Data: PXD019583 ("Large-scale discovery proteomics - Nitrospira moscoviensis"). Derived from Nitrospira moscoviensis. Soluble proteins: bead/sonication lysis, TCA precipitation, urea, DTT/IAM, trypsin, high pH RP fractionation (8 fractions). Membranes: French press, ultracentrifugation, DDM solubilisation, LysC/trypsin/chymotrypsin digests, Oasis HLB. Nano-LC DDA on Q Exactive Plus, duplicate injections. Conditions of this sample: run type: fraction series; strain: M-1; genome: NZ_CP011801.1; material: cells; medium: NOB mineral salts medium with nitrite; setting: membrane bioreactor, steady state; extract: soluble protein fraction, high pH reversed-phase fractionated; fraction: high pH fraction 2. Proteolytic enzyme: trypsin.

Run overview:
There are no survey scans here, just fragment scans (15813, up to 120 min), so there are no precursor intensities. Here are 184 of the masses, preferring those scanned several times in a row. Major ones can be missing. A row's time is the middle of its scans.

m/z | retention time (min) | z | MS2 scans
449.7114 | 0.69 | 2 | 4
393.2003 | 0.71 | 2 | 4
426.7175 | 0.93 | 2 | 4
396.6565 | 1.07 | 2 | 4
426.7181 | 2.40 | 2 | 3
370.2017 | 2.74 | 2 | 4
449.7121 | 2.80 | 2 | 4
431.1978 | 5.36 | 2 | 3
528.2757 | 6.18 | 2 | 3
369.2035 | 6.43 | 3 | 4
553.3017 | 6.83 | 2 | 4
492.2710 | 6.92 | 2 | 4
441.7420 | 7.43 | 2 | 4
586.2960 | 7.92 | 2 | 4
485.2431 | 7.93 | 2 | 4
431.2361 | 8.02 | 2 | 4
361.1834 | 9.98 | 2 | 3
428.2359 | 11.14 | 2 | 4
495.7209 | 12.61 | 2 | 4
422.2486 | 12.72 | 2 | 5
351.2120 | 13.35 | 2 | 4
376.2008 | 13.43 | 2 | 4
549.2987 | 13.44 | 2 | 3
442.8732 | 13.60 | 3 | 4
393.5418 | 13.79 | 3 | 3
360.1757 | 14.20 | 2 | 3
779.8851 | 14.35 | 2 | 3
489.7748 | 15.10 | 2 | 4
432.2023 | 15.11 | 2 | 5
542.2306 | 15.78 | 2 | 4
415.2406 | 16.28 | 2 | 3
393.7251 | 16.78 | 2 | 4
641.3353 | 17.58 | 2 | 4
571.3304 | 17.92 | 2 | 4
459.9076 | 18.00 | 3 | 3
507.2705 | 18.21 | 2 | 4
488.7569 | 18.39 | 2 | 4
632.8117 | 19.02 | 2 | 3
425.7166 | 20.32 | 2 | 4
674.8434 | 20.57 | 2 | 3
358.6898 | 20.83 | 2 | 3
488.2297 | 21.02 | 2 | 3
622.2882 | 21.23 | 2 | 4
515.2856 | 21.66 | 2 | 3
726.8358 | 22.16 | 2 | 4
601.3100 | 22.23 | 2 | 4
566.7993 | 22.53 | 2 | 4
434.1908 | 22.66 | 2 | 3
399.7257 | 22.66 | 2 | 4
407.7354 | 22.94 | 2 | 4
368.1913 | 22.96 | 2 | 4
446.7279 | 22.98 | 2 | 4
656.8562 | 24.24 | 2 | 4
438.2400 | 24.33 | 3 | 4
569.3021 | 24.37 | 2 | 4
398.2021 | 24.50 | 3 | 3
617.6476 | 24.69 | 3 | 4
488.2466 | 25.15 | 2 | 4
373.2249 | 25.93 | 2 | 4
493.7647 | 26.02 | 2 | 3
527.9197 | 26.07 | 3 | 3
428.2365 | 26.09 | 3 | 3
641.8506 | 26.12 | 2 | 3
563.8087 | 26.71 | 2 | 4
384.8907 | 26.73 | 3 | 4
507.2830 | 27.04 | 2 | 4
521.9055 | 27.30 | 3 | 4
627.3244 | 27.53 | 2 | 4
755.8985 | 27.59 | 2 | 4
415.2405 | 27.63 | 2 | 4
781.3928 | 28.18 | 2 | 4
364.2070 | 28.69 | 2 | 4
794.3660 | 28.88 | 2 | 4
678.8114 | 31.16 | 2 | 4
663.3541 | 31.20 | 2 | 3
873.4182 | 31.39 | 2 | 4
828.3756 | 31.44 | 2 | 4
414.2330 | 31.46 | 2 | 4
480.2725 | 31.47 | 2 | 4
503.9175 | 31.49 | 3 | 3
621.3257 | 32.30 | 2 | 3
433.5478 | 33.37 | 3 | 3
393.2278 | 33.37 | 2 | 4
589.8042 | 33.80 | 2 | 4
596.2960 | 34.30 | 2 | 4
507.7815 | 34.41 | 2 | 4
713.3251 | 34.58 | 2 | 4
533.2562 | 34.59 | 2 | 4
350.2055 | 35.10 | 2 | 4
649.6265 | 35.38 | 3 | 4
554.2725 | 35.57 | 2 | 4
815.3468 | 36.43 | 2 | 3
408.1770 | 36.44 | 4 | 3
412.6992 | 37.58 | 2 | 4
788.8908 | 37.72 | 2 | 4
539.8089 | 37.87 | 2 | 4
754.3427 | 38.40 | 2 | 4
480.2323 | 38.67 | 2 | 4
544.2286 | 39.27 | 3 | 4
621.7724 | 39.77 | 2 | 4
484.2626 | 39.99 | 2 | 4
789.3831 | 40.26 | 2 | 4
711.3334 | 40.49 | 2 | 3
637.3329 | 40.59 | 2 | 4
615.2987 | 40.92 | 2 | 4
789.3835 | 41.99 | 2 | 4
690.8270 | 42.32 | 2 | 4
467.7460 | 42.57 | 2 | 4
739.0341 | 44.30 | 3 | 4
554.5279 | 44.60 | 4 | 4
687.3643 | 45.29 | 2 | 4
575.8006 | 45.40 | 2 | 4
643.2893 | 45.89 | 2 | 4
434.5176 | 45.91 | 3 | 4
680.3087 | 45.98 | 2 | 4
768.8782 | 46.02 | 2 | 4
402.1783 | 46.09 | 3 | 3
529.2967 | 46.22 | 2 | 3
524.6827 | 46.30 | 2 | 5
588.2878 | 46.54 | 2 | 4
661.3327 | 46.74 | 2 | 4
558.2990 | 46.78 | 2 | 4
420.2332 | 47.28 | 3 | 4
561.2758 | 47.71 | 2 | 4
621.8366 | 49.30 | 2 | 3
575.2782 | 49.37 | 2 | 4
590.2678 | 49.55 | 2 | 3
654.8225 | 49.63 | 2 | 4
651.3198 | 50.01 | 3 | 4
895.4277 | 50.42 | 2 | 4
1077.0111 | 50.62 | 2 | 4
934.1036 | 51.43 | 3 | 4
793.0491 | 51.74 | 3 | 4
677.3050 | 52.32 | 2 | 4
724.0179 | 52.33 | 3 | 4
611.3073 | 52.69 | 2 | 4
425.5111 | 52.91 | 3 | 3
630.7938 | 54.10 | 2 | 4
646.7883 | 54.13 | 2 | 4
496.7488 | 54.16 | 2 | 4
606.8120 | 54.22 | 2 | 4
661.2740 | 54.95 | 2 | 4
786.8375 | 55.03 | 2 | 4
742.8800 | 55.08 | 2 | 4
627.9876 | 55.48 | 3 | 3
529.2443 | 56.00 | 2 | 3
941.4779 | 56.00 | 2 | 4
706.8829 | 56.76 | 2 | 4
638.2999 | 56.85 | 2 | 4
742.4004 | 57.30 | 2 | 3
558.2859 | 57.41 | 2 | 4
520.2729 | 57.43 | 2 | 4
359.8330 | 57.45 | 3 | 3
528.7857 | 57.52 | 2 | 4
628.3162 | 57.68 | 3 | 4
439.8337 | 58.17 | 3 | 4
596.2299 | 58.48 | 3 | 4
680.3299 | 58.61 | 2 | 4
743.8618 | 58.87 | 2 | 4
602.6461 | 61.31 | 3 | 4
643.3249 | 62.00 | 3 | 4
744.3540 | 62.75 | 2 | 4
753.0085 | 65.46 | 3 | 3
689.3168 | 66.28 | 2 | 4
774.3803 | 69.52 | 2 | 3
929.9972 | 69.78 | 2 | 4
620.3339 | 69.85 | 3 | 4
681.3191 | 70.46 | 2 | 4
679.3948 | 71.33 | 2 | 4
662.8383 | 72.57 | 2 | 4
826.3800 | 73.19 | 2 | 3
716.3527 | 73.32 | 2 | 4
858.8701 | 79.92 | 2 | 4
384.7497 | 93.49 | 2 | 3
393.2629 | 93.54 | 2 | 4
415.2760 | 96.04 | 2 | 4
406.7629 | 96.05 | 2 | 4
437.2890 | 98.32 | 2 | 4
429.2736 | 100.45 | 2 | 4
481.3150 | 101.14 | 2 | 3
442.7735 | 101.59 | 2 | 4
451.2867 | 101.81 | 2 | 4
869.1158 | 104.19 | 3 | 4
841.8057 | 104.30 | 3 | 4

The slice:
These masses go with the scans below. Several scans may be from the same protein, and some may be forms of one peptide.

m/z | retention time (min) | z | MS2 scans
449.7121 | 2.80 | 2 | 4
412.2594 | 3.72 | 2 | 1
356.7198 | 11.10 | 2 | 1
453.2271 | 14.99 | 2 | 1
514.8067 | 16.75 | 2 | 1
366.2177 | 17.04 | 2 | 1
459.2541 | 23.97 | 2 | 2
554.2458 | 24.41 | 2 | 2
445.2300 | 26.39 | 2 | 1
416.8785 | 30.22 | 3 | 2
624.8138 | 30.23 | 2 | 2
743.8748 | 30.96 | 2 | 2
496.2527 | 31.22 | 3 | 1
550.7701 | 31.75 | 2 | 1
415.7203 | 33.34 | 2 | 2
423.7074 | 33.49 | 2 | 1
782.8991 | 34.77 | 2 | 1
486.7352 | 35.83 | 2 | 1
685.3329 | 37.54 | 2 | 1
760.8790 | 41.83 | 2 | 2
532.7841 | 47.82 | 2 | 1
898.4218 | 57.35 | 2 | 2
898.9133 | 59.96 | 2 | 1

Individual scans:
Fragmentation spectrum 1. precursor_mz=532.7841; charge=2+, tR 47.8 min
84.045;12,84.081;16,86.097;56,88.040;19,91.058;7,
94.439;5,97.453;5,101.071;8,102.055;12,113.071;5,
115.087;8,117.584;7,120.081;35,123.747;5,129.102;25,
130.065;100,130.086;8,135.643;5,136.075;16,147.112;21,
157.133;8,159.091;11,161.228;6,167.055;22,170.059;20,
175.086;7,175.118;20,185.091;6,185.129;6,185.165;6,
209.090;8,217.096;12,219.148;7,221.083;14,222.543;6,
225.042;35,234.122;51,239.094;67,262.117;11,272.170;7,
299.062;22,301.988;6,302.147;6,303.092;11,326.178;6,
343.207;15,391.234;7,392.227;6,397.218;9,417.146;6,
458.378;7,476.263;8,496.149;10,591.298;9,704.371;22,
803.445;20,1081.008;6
Ranking:
1) NFVLDETVK | very high
From: Putative general secretion pathway protein D (NITMOv2_4575, A0A0K2GJ26)
Assignments: 86.097: immonium L/I, 234.122: a2, 120.081: immonium F, 129.102: y1-H2O, 704.371: y6, 147.112: y1, 803.445: y7, 88.040: immonium D, 84.081: immonium K-NH3, 102.055: immonium E, 84.045: immonium E-H2O, 262.117: b2, 591.298: y5, 130.086: y1-NH3, 476.263: y4

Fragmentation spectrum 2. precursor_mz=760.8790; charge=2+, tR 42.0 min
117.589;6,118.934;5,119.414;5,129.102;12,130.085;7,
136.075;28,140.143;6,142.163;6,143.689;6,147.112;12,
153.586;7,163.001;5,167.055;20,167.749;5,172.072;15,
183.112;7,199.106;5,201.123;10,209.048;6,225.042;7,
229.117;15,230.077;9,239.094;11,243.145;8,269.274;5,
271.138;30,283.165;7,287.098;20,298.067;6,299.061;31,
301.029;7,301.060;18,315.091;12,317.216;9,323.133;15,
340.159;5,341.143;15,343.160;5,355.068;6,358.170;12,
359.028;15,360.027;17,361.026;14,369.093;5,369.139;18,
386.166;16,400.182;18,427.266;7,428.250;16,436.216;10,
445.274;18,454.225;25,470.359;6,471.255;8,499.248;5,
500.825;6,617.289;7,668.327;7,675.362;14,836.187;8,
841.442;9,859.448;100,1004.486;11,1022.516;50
Ranking:
1) LDNGVYPSTEQGLK | very high
From: Type II secretion system core protein G (gspG, A0A0K2GCE2)
Assignments: 859.448: y8, 1022.516: y9, 271.138: int(NGV), 136.075: immonium Y, 287.098: int(DNG), 445.274: y4, 400.182: b4, 428.250: y4-NH3, 386.166: int(DNGV), 229.117: b2, 675.362: y6, 129.102: y1-H2O, 147.112: y1, 201.123: a2, 841.442: y8-H2O, 317.216: y3, 471.255: a5, 427.266: y4-H2O, 130.085: y1-NH3, 343.160: b3, 499.248: b5

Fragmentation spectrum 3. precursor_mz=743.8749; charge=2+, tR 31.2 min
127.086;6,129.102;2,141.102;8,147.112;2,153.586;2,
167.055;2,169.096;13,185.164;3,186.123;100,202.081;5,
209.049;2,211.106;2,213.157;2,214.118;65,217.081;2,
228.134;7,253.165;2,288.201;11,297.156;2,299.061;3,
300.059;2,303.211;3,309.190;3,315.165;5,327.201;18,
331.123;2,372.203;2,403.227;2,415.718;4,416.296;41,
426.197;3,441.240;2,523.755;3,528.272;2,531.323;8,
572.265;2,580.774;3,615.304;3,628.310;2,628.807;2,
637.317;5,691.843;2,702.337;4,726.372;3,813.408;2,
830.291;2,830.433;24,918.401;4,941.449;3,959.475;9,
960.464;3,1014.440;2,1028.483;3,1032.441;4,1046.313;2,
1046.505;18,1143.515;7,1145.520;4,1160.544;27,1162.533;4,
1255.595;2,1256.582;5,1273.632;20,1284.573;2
Ranking:
1) NVLNSESPDDIRK | very high
From: Uncharacterized protein (NITMOv2_0369, A0A0K2G791)
Assignments: 186.123: a2, 214.118: b2, 416.296: y3, 1160.544: y10, 830.433: y7, 1273.632: y11, 1046.505: y9, 327.201: b3, 959.475: y8, 531.323: y4, 228.134: int(LN), 1143.515: y10-NH3, 637.317: y11++, 202.081: int(NS), 315.165: int(LNS), 415.718: y7++, 309.190: b3-H2O, 185.164: int(VL-CO), 303.211: y2, 523.755: y9++, 941.449: y8-H2O, 1028.483: y9-H2O, 580.774: y10++, 726.372: y6-NH3, 147.112: y1, 217.081: int(SE), 213.157: int(VL), 441.240: b4, 628.807: y11-NH3++, 813.408: y7-NH3, 129.102: y1-H2O, 628.310: y11-H2O++, 331.123: int(NSE), 572.265: y10-NH3++, 528.272: b5, 372.203: y6++, 297.156: int(LNS-H2O)

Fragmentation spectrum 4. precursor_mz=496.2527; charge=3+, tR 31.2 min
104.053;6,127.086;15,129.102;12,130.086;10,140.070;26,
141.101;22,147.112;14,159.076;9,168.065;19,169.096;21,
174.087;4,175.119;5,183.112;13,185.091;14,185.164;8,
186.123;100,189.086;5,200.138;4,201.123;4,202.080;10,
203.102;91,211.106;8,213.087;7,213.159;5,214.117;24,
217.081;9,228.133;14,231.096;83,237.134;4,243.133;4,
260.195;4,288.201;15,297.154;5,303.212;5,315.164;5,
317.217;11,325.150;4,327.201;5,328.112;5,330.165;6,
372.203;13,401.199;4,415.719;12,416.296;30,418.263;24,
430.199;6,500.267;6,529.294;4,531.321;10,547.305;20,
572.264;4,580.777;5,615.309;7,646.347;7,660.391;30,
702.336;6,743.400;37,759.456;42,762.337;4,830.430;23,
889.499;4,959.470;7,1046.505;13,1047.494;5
Same neutral mass as scan 3, in a different charge state and at about the same time. The peaks in common include scan 3's y3, y4, y6++, y7, y7++, y8, y9 and y10++.
Ranking:
1) NVLNSESPDDIRK | very high
From: Uncharacterized protein (NITMOv2_0369, A0A0K2G791)
Assignments: 186.123: a2, 743.400: y6, 416.296: y3, 214.117: b2, 830.430: y7, 147.112: y1, 1046.505: y9, 372.203: y6++, 415.719: y7++, 129.102: y1-H2O, 130.086: y1-NH3, 531.321: y4, 646.347: y5, 959.470: y8, 315.164: y5-NH3++, 303.212: y2, 327.201: b3, 580.777: y10++, 328.112: int(PDD), 200.138: y3-NH3++, 572.264: y10-NH3++
Likely co-fragmented peptide: TEVLETGIK, charge 2, m/z 495.28; its peaks: 231.096: b2, 260.195: y2, 317.217: y3, 330.165: b3, 418.263: y4, 547.305: y5, 660.391: y6, 759.456: y7

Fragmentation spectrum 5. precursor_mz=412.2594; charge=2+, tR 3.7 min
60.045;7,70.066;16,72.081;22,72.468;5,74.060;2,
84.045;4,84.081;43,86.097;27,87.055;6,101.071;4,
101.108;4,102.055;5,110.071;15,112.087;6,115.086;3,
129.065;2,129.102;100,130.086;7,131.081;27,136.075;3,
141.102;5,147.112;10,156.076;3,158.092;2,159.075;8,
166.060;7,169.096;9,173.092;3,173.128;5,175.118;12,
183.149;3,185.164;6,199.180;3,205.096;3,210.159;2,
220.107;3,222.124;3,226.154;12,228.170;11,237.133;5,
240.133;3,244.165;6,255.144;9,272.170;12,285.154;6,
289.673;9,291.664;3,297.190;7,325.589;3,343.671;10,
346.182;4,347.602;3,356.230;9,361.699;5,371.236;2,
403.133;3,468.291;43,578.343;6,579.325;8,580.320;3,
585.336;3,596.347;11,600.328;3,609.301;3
Ranking:
1) VKQPVPR | very high
From: Dihydroxy-acid dehydratase (ilvD, A0A0K2GGT9)
Assignments: 84.081: immonium K-NH3, 468.291: y4, 72.081: immonium V, 70.066: immonium P, 272.170: y2, 175.118: y1, 596.347: y5, 228.170: b2, 356.230: b3, 255.144: y2-NH3, 579.325: y5-NH3, 112.087: immonium R-NH3, 101.071: immonium Q, 84.045: immonium Q-NH3, 101.108: immonium K, 371.236: y3, 210.159: b2-H2O, 158.092: y1-NH3

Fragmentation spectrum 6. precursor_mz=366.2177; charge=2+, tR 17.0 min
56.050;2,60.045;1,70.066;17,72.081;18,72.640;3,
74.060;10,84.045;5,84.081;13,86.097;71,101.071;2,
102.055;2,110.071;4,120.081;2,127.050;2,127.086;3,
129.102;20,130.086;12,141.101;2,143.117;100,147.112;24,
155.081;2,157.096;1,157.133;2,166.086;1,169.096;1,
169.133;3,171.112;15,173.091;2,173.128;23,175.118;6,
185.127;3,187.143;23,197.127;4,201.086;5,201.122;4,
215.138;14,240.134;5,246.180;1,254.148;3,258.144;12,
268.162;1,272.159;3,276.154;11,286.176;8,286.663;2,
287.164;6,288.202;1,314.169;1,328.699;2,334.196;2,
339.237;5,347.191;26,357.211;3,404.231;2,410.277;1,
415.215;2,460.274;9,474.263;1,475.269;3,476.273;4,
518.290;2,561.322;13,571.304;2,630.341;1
Ranking:
1) GLTLAEK | very high
From: Aconitate hydratase A (acnA, A0A0K2G845)
Assignments: 143.117: a2, 86.097: immonium L/I, 347.191: y3, 147.112: y1, 187.143: int(LT-CO), 129.102: y1-H2O, 171.112: b2, 215.138: int(LT), 84.081: immonium K-NH3, 561.322: y5, 130.086: y1-NH3, 258.144: y2-H2O, 276.154: y2, 74.060: immonium T, 460.274: y4, 286.176: int(TLA), 201.086: int(AE), 84.045: immonium E-H2O, 197.127: int(LT-H2O), 357.211: p-H2O++, 272.159: b3, 185.127: int(LA), 254.148: b3-H2O, 415.215: int(TLAE), 157.133: int(LA-CO), 173.091: int(AE-CO), 102.055: immonium E, 328.699: y6-H2O++, 268.162: int(TLA-H2O), 314.169: int(LAE)

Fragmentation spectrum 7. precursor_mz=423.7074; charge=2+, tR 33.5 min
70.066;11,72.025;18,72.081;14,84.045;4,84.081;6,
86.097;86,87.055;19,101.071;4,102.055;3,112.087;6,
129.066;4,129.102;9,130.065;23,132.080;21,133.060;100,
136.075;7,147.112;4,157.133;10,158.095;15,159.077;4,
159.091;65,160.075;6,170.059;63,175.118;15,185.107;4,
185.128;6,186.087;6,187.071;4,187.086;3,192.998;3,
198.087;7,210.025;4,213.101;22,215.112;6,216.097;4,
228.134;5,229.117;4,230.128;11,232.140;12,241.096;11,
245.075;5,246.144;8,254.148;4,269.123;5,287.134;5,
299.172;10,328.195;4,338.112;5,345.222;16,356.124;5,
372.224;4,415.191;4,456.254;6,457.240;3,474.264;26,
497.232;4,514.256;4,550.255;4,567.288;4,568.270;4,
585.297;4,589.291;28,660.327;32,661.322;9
Ranking:
1) WADELGR | very high
From: Alpha-1,4-glucan:maltose-1-phosphate maltosyltransferase (glgE, A0A0K2GI06)
Assignments: 86.097: immonium L/I, 159.091: immonium W, 660.327: y6, 589.291: y5, 474.264: y4, 345.222: y3, 175.118: y1, 232.140: y2, 230.128: a2, 215.112: y2-NH3, 456.254: y4-H2O, 112.087: immonium R-NH3, 328.195: y3-NH3, 415.191: p-NH3++, 84.045: immonium E-H2O, 102.055: immonium E, 457.240: y4-NH3

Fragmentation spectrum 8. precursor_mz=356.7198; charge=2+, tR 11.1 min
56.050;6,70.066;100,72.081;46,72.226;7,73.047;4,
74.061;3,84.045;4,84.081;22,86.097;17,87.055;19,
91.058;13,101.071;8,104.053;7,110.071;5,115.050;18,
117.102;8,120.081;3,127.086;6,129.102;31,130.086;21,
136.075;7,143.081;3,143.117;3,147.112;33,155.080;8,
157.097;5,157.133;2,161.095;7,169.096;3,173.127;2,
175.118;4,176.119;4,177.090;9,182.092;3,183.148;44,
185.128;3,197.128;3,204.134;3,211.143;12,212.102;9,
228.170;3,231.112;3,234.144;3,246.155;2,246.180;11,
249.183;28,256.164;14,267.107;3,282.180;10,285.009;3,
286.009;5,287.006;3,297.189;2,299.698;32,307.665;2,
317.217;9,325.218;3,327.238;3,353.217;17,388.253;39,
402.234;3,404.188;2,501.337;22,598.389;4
Ranking:
1) GGPIAAVK | very high
From: Dihydroxy-acid dehydratase (ilvD, A0A0K2GGT9)
Assignments: 70.066: immonium P, 72.081: immonium V, 183.148: int(PI-CO), 388.253: y4, 147.112: y1, 299.698: y6++, 129.102: y1-H2O, 501.337: y5, 84.081: immonium K-NH3, 130.086: y1-NH3, 87.055: a2, 115.050: b2, 353.217: int(PIAA), 86.097: immonium L/I, 256.164: int(IAA), 211.143: int(PI), 246.180: y2, 282.180: int(PIA), 212.102: b3, 317.217: y3, 155.080: int(GP), 127.086: int(GP-CO), 598.389: y6, 185.128: int(IA), 143.081: int(AA), 228.170: y2-H2O, 157.133: int(IA-CO)

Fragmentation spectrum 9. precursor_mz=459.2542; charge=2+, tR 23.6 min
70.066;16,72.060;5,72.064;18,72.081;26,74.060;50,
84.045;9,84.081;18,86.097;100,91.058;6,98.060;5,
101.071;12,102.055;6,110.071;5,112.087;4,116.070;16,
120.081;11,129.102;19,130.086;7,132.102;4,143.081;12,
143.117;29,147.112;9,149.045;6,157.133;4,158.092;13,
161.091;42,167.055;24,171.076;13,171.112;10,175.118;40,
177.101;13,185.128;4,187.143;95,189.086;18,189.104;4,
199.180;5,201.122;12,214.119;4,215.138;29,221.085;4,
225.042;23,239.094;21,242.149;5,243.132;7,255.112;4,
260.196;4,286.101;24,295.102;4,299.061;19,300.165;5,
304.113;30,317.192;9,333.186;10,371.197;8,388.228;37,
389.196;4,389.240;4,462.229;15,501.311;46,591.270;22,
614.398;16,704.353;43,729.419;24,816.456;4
Ranking:
1) TSDIIAAAR | very high
From: 2-oxoisovalerate dehydrogenase, beta subunit (bkdAB, A0A0K2G6B2)
Assignments: 86.097: immonium L/I, 74.060: a1, 501.311: y5, 161.091: a2, 175.118: y1, 388.228: y4, 304.113: b3, 729.419: y7, 286.101: b3-H2O, 189.086: b2, 614.398: y6, 171.076: b2-H2O, 158.092: y1-NH3, 143.081: int(AA), 317.192: y3, 371.197: y4-NH3, 300.165: y3-NH3, 112.087: immonium R-NH3, 185.128: int(IA), 157.133: int(IA-CO), 816.456: y8, 214.119: int(AAA)

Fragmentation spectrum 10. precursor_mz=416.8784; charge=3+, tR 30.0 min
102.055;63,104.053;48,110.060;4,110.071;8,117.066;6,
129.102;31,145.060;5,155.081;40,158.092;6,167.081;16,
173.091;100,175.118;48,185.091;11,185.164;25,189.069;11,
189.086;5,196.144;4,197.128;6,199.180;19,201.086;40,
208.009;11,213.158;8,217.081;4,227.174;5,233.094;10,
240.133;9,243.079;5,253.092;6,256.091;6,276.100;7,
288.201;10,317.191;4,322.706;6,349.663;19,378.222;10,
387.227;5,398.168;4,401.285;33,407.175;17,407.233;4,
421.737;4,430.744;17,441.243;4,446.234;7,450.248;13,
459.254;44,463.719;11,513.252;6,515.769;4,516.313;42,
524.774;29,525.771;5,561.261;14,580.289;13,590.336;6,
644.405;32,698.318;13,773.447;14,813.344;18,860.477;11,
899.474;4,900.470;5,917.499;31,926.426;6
Ranking:
1) AEMGSEKDLLR | very high
From: Aconitate hydratase A (acnA, A0A0K2G845)
Assignments: 173.091: a2, 102.055: immonium E, 175.118: y1, 104.053: immonium M, 459.254: y8++, 516.313: y4, 201.086: b2, 401.285: y3, 644.405: y5, 917.499: y8, 524.774: y9++, 199.180: int(LL-CO), 430.744: y7++, 773.447: y6, 450.248: y8-H2O++, 580.289: y10-H2O++, 860.477: y7, 189.069: int(MG), 288.201: y2, 378.222: y6-H2O++, 276.100: int(MGS), 117.066: int(GS-CO), 158.092: y1-NH3, 322.706: y5++, 189.086: int(SE-CO), 145.060: int(GS), 900.470: y8-NH3, 227.174: int(LL), 387.227: y6++, 217.081: int(SE), 421.737: y7-H2O++, 515.769: y9-H2O++

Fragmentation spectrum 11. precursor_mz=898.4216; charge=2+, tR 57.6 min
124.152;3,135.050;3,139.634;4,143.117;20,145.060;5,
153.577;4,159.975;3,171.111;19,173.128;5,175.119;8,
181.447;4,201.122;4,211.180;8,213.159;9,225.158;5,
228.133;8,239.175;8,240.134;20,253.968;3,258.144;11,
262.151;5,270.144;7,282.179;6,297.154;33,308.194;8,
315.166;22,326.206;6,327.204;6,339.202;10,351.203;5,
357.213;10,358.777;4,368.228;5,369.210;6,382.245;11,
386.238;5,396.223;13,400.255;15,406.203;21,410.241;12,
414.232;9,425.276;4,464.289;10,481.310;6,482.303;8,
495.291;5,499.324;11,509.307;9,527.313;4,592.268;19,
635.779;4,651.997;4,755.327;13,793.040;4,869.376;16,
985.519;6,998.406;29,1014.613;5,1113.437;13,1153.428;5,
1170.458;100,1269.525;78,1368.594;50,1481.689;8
Ranking:
1) GIGSIVVGDENYGEGSSR | very high
From: Aconitate hydratase A (acnA, A0A0K2G845)
Assignments: 1170.458: y11, 1269.525: y12, 1368.594: y13, 297.154: b4-H2O, 998.406: y9, 315.166: b4, 406.203: y4, 143.117: a2, 240.134: int(IGS-H2O), 592.268: y6, 171.111: b2, 869.376: y8, 755.327: y7, 1113.437: y10, 410.241: b5-H2O, 258.144: int(IGS), 499.324: a6, 357.213: int(GSIV), 509.307: b6-H2O, 213.159: int(IV), 228.133: b3, 1481.689: y14, 175.119: y1, 1153.428: y11-NH3, 173.128: int(SI-CO), 262.151: y2, 145.060: int(GS), 527.313: b6, 201.122: int(SI)

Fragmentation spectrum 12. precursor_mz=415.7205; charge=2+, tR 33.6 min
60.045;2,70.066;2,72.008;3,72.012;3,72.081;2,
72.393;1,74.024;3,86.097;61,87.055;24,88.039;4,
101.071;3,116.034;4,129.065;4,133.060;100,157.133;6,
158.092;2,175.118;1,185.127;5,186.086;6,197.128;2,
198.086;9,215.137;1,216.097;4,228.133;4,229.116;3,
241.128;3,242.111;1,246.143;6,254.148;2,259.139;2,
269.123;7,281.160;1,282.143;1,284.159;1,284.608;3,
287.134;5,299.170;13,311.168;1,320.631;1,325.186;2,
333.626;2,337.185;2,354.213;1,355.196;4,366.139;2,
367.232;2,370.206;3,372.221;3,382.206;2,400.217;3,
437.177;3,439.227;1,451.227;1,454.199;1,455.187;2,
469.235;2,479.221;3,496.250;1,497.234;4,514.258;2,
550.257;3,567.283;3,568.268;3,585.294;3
Ranking:
1) AGSALNALN | very high
From: Aconitate hydratase A (acnA, A0A0K2G845)
Assignments: 133.060: y1, 86.097: immonium L/I, 87.055: immonium N, 299.170: y3-H2O, 198.086: b3-H2O, 269.123: b4-H2O, 157.133: int(AL-CO), 186.086: int(NA), 246.143: y2, 185.127: int(AL), 287.134: b4, 216.097: b3, 129.065: b2, 116.034: y1-NH3, 497.234: b6-NH3, 228.133: y2-H2O, 585.294: b7, 101.071: a2, 229.116: y2-NH3, 568.268: b7-NH3, 372.221: a5, 400.217: b5, 370.206: int(ALNA), 567.283: b7-H2O, 382.206: b5-H2O, 514.258: b6, 158.092: int(NA-CO), 259.139: a4, 60.045: immonium S, 496.250: b6-H2O

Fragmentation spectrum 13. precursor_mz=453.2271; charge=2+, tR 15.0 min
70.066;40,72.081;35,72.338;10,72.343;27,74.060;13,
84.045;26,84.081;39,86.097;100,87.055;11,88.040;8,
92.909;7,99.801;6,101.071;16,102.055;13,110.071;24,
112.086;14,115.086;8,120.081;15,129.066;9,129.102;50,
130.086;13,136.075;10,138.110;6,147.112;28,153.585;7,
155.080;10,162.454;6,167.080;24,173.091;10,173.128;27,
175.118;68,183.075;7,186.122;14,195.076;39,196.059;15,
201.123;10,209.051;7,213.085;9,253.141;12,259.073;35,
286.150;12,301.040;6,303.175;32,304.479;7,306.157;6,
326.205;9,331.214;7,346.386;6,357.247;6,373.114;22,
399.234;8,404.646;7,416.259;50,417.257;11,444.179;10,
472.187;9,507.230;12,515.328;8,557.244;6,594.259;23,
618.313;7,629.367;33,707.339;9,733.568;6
Ranking:
1) EM[+15.9949]NVLQR | very high
From: Putative general secretion pathway protein D (NITMOv2_4575, A0A0K2GJ26)
Assignments: 86.097: immonium L/I, 175.118: y1, 416.259: y3, 72.081: immonium V, 259.073: b2-H2O, 629.367: y5, 303.175: y2, 84.045: immonium E-H2O, 373.114: b3-H2O, 101.071: immonium Q, 112.086: immonium R-NH3, 102.055: a1, 286.150: y2-NH3, 87.055: immonium N, 472.187: b4-H2O, 213.085: b2-CH4SO, 399.234: y3-NH3, 515.328: y4

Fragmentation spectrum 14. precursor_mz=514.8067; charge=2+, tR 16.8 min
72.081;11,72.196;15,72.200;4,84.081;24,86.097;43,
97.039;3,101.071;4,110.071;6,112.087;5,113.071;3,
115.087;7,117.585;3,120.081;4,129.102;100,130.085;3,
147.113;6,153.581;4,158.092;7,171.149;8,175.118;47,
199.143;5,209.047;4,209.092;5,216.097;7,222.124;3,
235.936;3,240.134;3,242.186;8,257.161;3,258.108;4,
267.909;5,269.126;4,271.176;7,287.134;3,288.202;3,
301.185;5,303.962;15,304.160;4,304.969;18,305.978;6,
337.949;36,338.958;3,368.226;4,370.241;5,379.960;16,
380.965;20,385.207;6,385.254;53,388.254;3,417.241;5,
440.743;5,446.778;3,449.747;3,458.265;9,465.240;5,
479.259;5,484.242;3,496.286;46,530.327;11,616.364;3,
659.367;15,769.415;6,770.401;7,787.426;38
Ranking:
1) LKQEIIER | very high
From: Putative general secretion pathway protein D (NITMOv2_4575, A0A0K2GJ26)
Assignments: 175.118: y1, 86.097: immonium L/I, 787.426: y6, 84.081: immonium K-NH3, 659.367: y5, 530.327: y4, 458.265: y7++, 242.186: b2, 770.401: y6-NH3, 158.092: y1-NH3, 769.415: y6-H2O, 385.207: y6-H2O++, 417.241: y3, 370.241: b3, 112.087: immonium R-NH3, 101.071: immonium Q, 304.160: y2, 449.747: y7-NH3++, 287.134: y2-NH3

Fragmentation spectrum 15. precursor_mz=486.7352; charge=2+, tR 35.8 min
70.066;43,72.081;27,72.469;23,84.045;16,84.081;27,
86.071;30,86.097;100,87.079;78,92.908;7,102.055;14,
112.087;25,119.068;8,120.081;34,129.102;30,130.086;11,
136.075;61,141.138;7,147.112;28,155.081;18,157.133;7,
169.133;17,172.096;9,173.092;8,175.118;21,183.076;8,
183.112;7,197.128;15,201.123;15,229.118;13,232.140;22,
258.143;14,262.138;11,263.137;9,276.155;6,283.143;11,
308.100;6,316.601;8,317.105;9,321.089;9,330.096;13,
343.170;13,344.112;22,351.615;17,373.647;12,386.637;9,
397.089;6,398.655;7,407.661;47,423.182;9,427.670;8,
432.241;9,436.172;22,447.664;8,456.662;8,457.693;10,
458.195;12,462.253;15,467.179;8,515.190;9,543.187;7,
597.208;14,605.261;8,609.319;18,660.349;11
Ranking:
1) EAYFSVEK | high
From: Probable tRNA sulfurtransferase (thiI, A0A0K2GA22)
Assignments: 136.075: immonium Y, 120.081: immonium F, 129.102: y1-H2O, 147.112: y1, 84.081: immonium K-NH3, 72.081: immonium V, 609.319: y5, 84.045: immonium E-H2O, 462.253: y4, 102.055: a1, 258.143: y2-H2O, 130.086: y1-NH3, 173.092: a2, 183.076: b2-H2O, 276.155: y2

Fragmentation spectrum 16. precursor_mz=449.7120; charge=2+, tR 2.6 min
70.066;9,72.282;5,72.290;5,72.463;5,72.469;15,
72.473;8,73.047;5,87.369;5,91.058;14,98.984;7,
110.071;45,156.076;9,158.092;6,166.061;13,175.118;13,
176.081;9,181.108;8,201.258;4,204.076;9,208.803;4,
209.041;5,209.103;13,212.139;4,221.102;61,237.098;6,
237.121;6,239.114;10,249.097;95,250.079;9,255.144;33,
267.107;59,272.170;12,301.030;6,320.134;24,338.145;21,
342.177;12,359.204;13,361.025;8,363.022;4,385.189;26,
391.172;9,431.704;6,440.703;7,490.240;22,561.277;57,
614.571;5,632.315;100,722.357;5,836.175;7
Ranking:
1) EHAAMSPR | very high
From: Aconitate hydratase A (acnA, A0A0K2G845)
Assignments: 632.315: y6, 249.097: b2-H2O, 267.107: b2, 561.277: y5, 110.071: immonium H, 255.144: y2-NH3, 385.189: y7++, 320.134: b3-H2O, 490.240: y4, 338.145: b3, 175.118: y1, 359.204: y3, 209.103: int(HA), 272.170: y2, 342.177: y3-NH3, 239.114: a2, 70.066: immonium P, 391.172: b4-H2O, 181.108: int(HA-CO), 440.703: p-H2O++, 158.092: y1-NH3

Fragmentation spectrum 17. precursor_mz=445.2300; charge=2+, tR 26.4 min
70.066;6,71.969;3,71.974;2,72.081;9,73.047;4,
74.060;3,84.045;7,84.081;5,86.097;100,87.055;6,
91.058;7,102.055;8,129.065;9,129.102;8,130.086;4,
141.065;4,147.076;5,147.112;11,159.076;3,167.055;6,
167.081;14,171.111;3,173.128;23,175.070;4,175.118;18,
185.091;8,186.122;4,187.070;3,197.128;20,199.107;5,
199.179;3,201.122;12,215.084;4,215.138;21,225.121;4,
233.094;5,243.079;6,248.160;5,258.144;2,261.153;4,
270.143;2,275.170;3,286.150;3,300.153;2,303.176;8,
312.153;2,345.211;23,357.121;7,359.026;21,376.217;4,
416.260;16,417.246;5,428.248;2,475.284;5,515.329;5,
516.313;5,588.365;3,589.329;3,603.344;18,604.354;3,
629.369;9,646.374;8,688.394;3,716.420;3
Against scan 13, the neutral mass is about 15.99 Da lighter. The peaks in common include scan 13's y1, y2, y3, y4 and y5.
Ranking:
1) EMNVLQR | very high
From: Putative general secretion pathway protein D (NITMOv2_4575, A0A0K2GJ26)
Assignments: 86.097: immonium L/I, 175.118: y1, 416.260: y3, 629.369: y5, 72.081: immonium V, 102.055: a1, 303.176: y2, 357.121: b3-H2O, 84.045: immonium E-H2O, 87.055: immonium N, 243.079: b2-H2O, 233.094: a2, 515.329: y4, 286.150: y2-NH3
Likely co-fragmented peptide: ADLIVTGAK, charge 2, m/z 444.26; its peaks: 147.112: y1, 187.070: b2, 275.170: y3, 300.153: b3, 376.217: y4, 475.284: y5, 588.365: y6

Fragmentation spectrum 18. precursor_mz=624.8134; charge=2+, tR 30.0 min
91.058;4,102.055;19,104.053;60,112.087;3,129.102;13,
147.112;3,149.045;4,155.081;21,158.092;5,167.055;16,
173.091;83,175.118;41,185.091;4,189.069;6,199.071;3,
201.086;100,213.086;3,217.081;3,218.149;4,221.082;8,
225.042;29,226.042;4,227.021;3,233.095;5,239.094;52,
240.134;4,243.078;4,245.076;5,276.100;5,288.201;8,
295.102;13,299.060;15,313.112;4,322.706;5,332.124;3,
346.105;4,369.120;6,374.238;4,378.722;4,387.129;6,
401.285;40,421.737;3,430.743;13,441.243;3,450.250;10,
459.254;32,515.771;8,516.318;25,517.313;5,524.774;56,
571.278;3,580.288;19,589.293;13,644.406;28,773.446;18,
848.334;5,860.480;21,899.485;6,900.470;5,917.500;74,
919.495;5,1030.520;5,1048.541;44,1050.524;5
The same neutral mass as scan 10, at another charge and at about the same time. Recurring here: scan 10's y5, y5++, y6, y7, y7++, y8, y8++ and y9++.
Ranking:
1) AEMGSEKDLLR | very high
From: Aconitate hydratase A (acnA, A0A0K2G845)
Assignments: 201.086: b2, 173.091: a2, 917.500: y8, 104.053: immonium M, 524.774: y9++, 1048.541: y9, 175.118: y1, 401.285: y3, 459.254: y8++, 644.406: y5, 860.480: y7, 102.055: immonium E, 580.288: y10-H2O++, 773.446: y6, 589.293: y10++, 430.743: y7++, 450.250: y8-H2O++, 288.201: y2, 515.771: y9-H2O++, 189.069: int(MG), 899.485: y8-H2O, 158.092: y1-NH3, 1030.520: y9-H2O, 848.334: b8, 900.470: y8-NH3, 276.100: int(MGS), 322.706: y5++, 199.071: int(SE-H2O), 421.737: y7-H2O++, 112.087: immonium R-NH3, 217.081: int(SE), 332.124: b3

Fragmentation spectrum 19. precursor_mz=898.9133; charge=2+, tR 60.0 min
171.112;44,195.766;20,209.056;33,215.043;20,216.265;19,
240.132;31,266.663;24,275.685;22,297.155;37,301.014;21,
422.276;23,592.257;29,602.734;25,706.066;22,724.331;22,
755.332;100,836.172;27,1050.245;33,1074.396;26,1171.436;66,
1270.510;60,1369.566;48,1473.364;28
Compared with scan 11, this peptide measures about 0.98 Da heavier. The peaks in common include that scan's b2, y6 and y7. Moved by the same mass: that scan's y11 to 1171.436, y12 to 1270.510, y13 to 1369.566.
Ranking:
1) GIGSIVVGDEN[+0.9840]YGEGSSR | high
From: Aconitate hydratase A (acnA, A0A0K2G845)
Assignments: 755.332: y7, 1171.436: y11, 1270.510: y12, 1369.566: y13, 171.112: b2, 297.155: b4-H2O, 592.257: y6

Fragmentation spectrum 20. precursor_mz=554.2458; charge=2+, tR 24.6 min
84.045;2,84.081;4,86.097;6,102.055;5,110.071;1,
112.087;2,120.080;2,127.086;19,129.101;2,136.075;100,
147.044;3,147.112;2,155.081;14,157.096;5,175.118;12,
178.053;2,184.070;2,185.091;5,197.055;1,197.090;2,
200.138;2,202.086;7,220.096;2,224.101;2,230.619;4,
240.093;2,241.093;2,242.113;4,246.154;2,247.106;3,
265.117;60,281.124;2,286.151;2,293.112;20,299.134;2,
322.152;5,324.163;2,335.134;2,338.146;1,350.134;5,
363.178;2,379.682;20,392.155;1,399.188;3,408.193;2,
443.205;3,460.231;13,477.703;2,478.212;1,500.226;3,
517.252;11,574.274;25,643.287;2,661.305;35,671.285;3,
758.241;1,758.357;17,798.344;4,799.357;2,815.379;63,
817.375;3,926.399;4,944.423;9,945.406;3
Ranking:
1) YEGPSGGPGMR | very high
From: Dihydroxy-acid dehydratase (ilvD, A0A0K2GGT9)
Assignments: 136.075: immonium Y, 815.379: y9, 265.117: a2, 661.305: y7, 574.274: y6, 293.112: b2, 379.682: y8++, 127.086: int(GP-CO), 758.357: y8, 155.081: int(GP), 460.231: y4, 175.118: y1, 517.252: y5, 944.423: y10, 157.096: int(PS-CO), 102.055: immonium E, 185.091: int(PS), 322.152: y7-H2O++, 350.134: b3, 242.113: int(GPS), 443.205: y4-NH3, 399.188: y9-H2O++, 500.226: y5-NH3, 299.134: int(GPSG), 112.087: immonium R-NH3, 84.045: immonium E-H2O, 408.193: y9++, 224.101: int(GPS-H2O), 363.178: y3

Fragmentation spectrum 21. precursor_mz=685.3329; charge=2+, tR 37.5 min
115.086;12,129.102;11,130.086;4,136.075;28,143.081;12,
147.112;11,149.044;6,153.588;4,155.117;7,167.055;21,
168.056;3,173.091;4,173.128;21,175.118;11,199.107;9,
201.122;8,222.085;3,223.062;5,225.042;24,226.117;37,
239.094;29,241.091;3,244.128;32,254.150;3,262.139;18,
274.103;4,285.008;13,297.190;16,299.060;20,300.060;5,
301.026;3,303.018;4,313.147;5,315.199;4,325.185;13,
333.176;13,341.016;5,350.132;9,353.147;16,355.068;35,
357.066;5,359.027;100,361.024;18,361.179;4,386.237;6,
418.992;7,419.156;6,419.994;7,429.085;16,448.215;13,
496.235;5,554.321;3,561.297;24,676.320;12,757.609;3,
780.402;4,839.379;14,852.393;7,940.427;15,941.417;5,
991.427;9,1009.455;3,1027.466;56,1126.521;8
Ranking:
1) AATVSTYDISGER | very high
From: 6-phosphogluconolactonase (NITMOv2_0099, A0A0K2GJN2)
Assignments: 1027.466: y9, 226.117: b3-H2O, 244.128: b3, 136.075: immonium Y, 561.297: y5, 940.427: y8, 839.379: y7, 448.215: y4, 325.185: b4-H2O, 143.081: b2, 115.086: a2, 676.320: y6, 175.118: y1, 1126.521: y10, 361.179: y3, 274.103: int(SGE), 1009.455: y9-H2O

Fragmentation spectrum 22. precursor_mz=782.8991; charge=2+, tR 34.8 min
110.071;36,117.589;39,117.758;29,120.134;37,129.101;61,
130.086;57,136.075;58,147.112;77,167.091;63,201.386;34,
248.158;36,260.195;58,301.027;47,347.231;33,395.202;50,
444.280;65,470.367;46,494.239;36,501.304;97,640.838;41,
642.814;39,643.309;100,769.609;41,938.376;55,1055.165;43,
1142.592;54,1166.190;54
Ranking:
1) VEGHADNVEIGPSLK | very high
From: OmpA-like domain-containing protein (NITMOv2_0169, A0A0K2G6X2)
Assignments: 501.304: y5, 147.112: y1, 444.280: y4, 129.101: y1-H2O, 260.195: y2, 130.086: y1-NH3, 1142.592: y11, 110.071: immonium H, 494.239: b5, 347.231: y3

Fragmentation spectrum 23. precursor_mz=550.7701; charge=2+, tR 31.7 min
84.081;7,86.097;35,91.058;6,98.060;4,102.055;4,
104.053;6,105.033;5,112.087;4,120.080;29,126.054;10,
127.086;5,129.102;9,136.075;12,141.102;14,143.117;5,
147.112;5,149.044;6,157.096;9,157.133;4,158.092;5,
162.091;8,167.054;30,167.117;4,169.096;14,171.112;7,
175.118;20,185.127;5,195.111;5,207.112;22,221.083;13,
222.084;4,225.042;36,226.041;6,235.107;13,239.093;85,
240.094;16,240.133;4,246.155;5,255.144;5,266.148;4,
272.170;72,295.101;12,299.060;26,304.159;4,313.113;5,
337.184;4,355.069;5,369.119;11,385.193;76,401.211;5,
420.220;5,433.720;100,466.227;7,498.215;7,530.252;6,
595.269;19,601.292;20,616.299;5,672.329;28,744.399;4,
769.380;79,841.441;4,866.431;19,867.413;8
Ranking:
1) FSPPAAEEPR | very high
From: OmpA-like domain-containing protein (NITMOv2_0169, A0A0K2G6X2)
Assignments: 433.720: y8++, 769.380: y7, 385.193: y7++, 272.170: y2, 120.080: immonium F, 672.329: y6, 207.112: a2, 175.118: y1, 601.292: y5, 595.269: int(PPAAEE), 866.431: y8, 141.102: int(PA-CO), 169.096: int(PA), 235.107: b2, 466.227: int(PPAAE), 498.215: int(PAAEE), 530.252: y4, 401.211: y3, 158.092: y1-NH3, 195.111: int(PP), 255.144: y2-NH3, 240.133: int(PAA), 266.148: int(PPA), 112.087: immonium R-NH3, 337.184: int(PPAA), 102.055: immonium E, 167.117: int(PP-CO)

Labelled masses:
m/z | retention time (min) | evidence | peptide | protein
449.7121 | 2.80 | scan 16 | EHAAMSPR | acnA
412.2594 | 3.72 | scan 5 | VKQPVPR | ilvD
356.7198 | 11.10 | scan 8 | GGPIAAVK | ilvD
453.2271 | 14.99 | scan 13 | EM[+15.9949]NVLQR | Putative general secretion pathway protein D (A0A0K2GJ26)
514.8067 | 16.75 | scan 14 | LKQEIIER | Putative general secretion pathway protein D (A0A0K2GJ26)
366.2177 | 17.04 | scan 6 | GLTLAEK | acnA
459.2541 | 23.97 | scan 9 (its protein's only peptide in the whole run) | TSDIIAAAR | bkdAB (rests on one peptide)
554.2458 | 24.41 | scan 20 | YEGPSGGPGMR | ilvD
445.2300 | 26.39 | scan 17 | EMNVLQR | Putative general secretion pathway protein D (A0A0K2GJ26)
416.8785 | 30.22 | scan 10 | AEMGSEKDLLR | acnA
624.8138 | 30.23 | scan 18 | AEMGSEKDLLR | acnA
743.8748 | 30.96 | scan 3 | NVLNSESPDDIRK | Uncharacterized protein (A0A0K2G791)
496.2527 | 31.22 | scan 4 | NVLNSESPDDIRK | Uncharacterized protein (A0A0K2G791)
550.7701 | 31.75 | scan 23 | FSPPAAEEPR | OmpA-like domain-containing protein (A0A0K2G6X2)
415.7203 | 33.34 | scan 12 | AGSALNALN | acnA
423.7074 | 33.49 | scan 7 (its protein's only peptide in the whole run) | WADELGR | glgE (rests on one peptide)
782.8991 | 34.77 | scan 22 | VEGHADNVEIGPSLK | OmpA-like domain-containing protein (A0A0K2G6X2)
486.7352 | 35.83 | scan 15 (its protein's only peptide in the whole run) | EAYFSVEK | thiI (rests on one peptide)
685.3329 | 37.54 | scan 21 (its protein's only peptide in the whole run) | AATVSTYDISGER | 6-phosphogluconolactonase (A0A0K2GJN2) (rests on one peptide)
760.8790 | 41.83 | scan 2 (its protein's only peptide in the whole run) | LDNGVYPSTEQGLK | gspG (rests on one peptide)
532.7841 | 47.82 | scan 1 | NFVLDETVK | Putative general secretion pathway protein D (A0A0K2GJ26)
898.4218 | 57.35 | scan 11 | GIGSIVVGDENYGEGSSR | acnA
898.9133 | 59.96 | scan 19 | GIGSIVVGDEN[+0.9840]YGEGSSR | acnA

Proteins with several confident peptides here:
- Scans 1, 13, 14 and 17: 3 peptides of Putative general secretion pathway protein D (NITMOv2_4575, A0A0K2GJ26). These scans cover residues 111-119, 525-531 and 541-548 of its 567 residues.
- Scans 5, 8 and 20: 3 peptides of Dihydroxy-acid dehydratase (ilvD, A0A0K2GGT9). These scans cover residues 436-446, 491-498 and 528-534 of its 557 residues.
- Scans 6, 10, 11, 12, 16, 18 and 19: 5 peptides of Aconitate hydratase A (acnA, A0A0K2G845). These scans cover residues 27-33, 97-107, 626-651 and 740-748 of its 748 residues.
- Scans 22 and 23: 2 peptides of OmpA-like domain-containing protein (NITMOv2_0169, A0A0K2G6X2). These scans cover residues 151-160 and 348-362 of its 519 residues.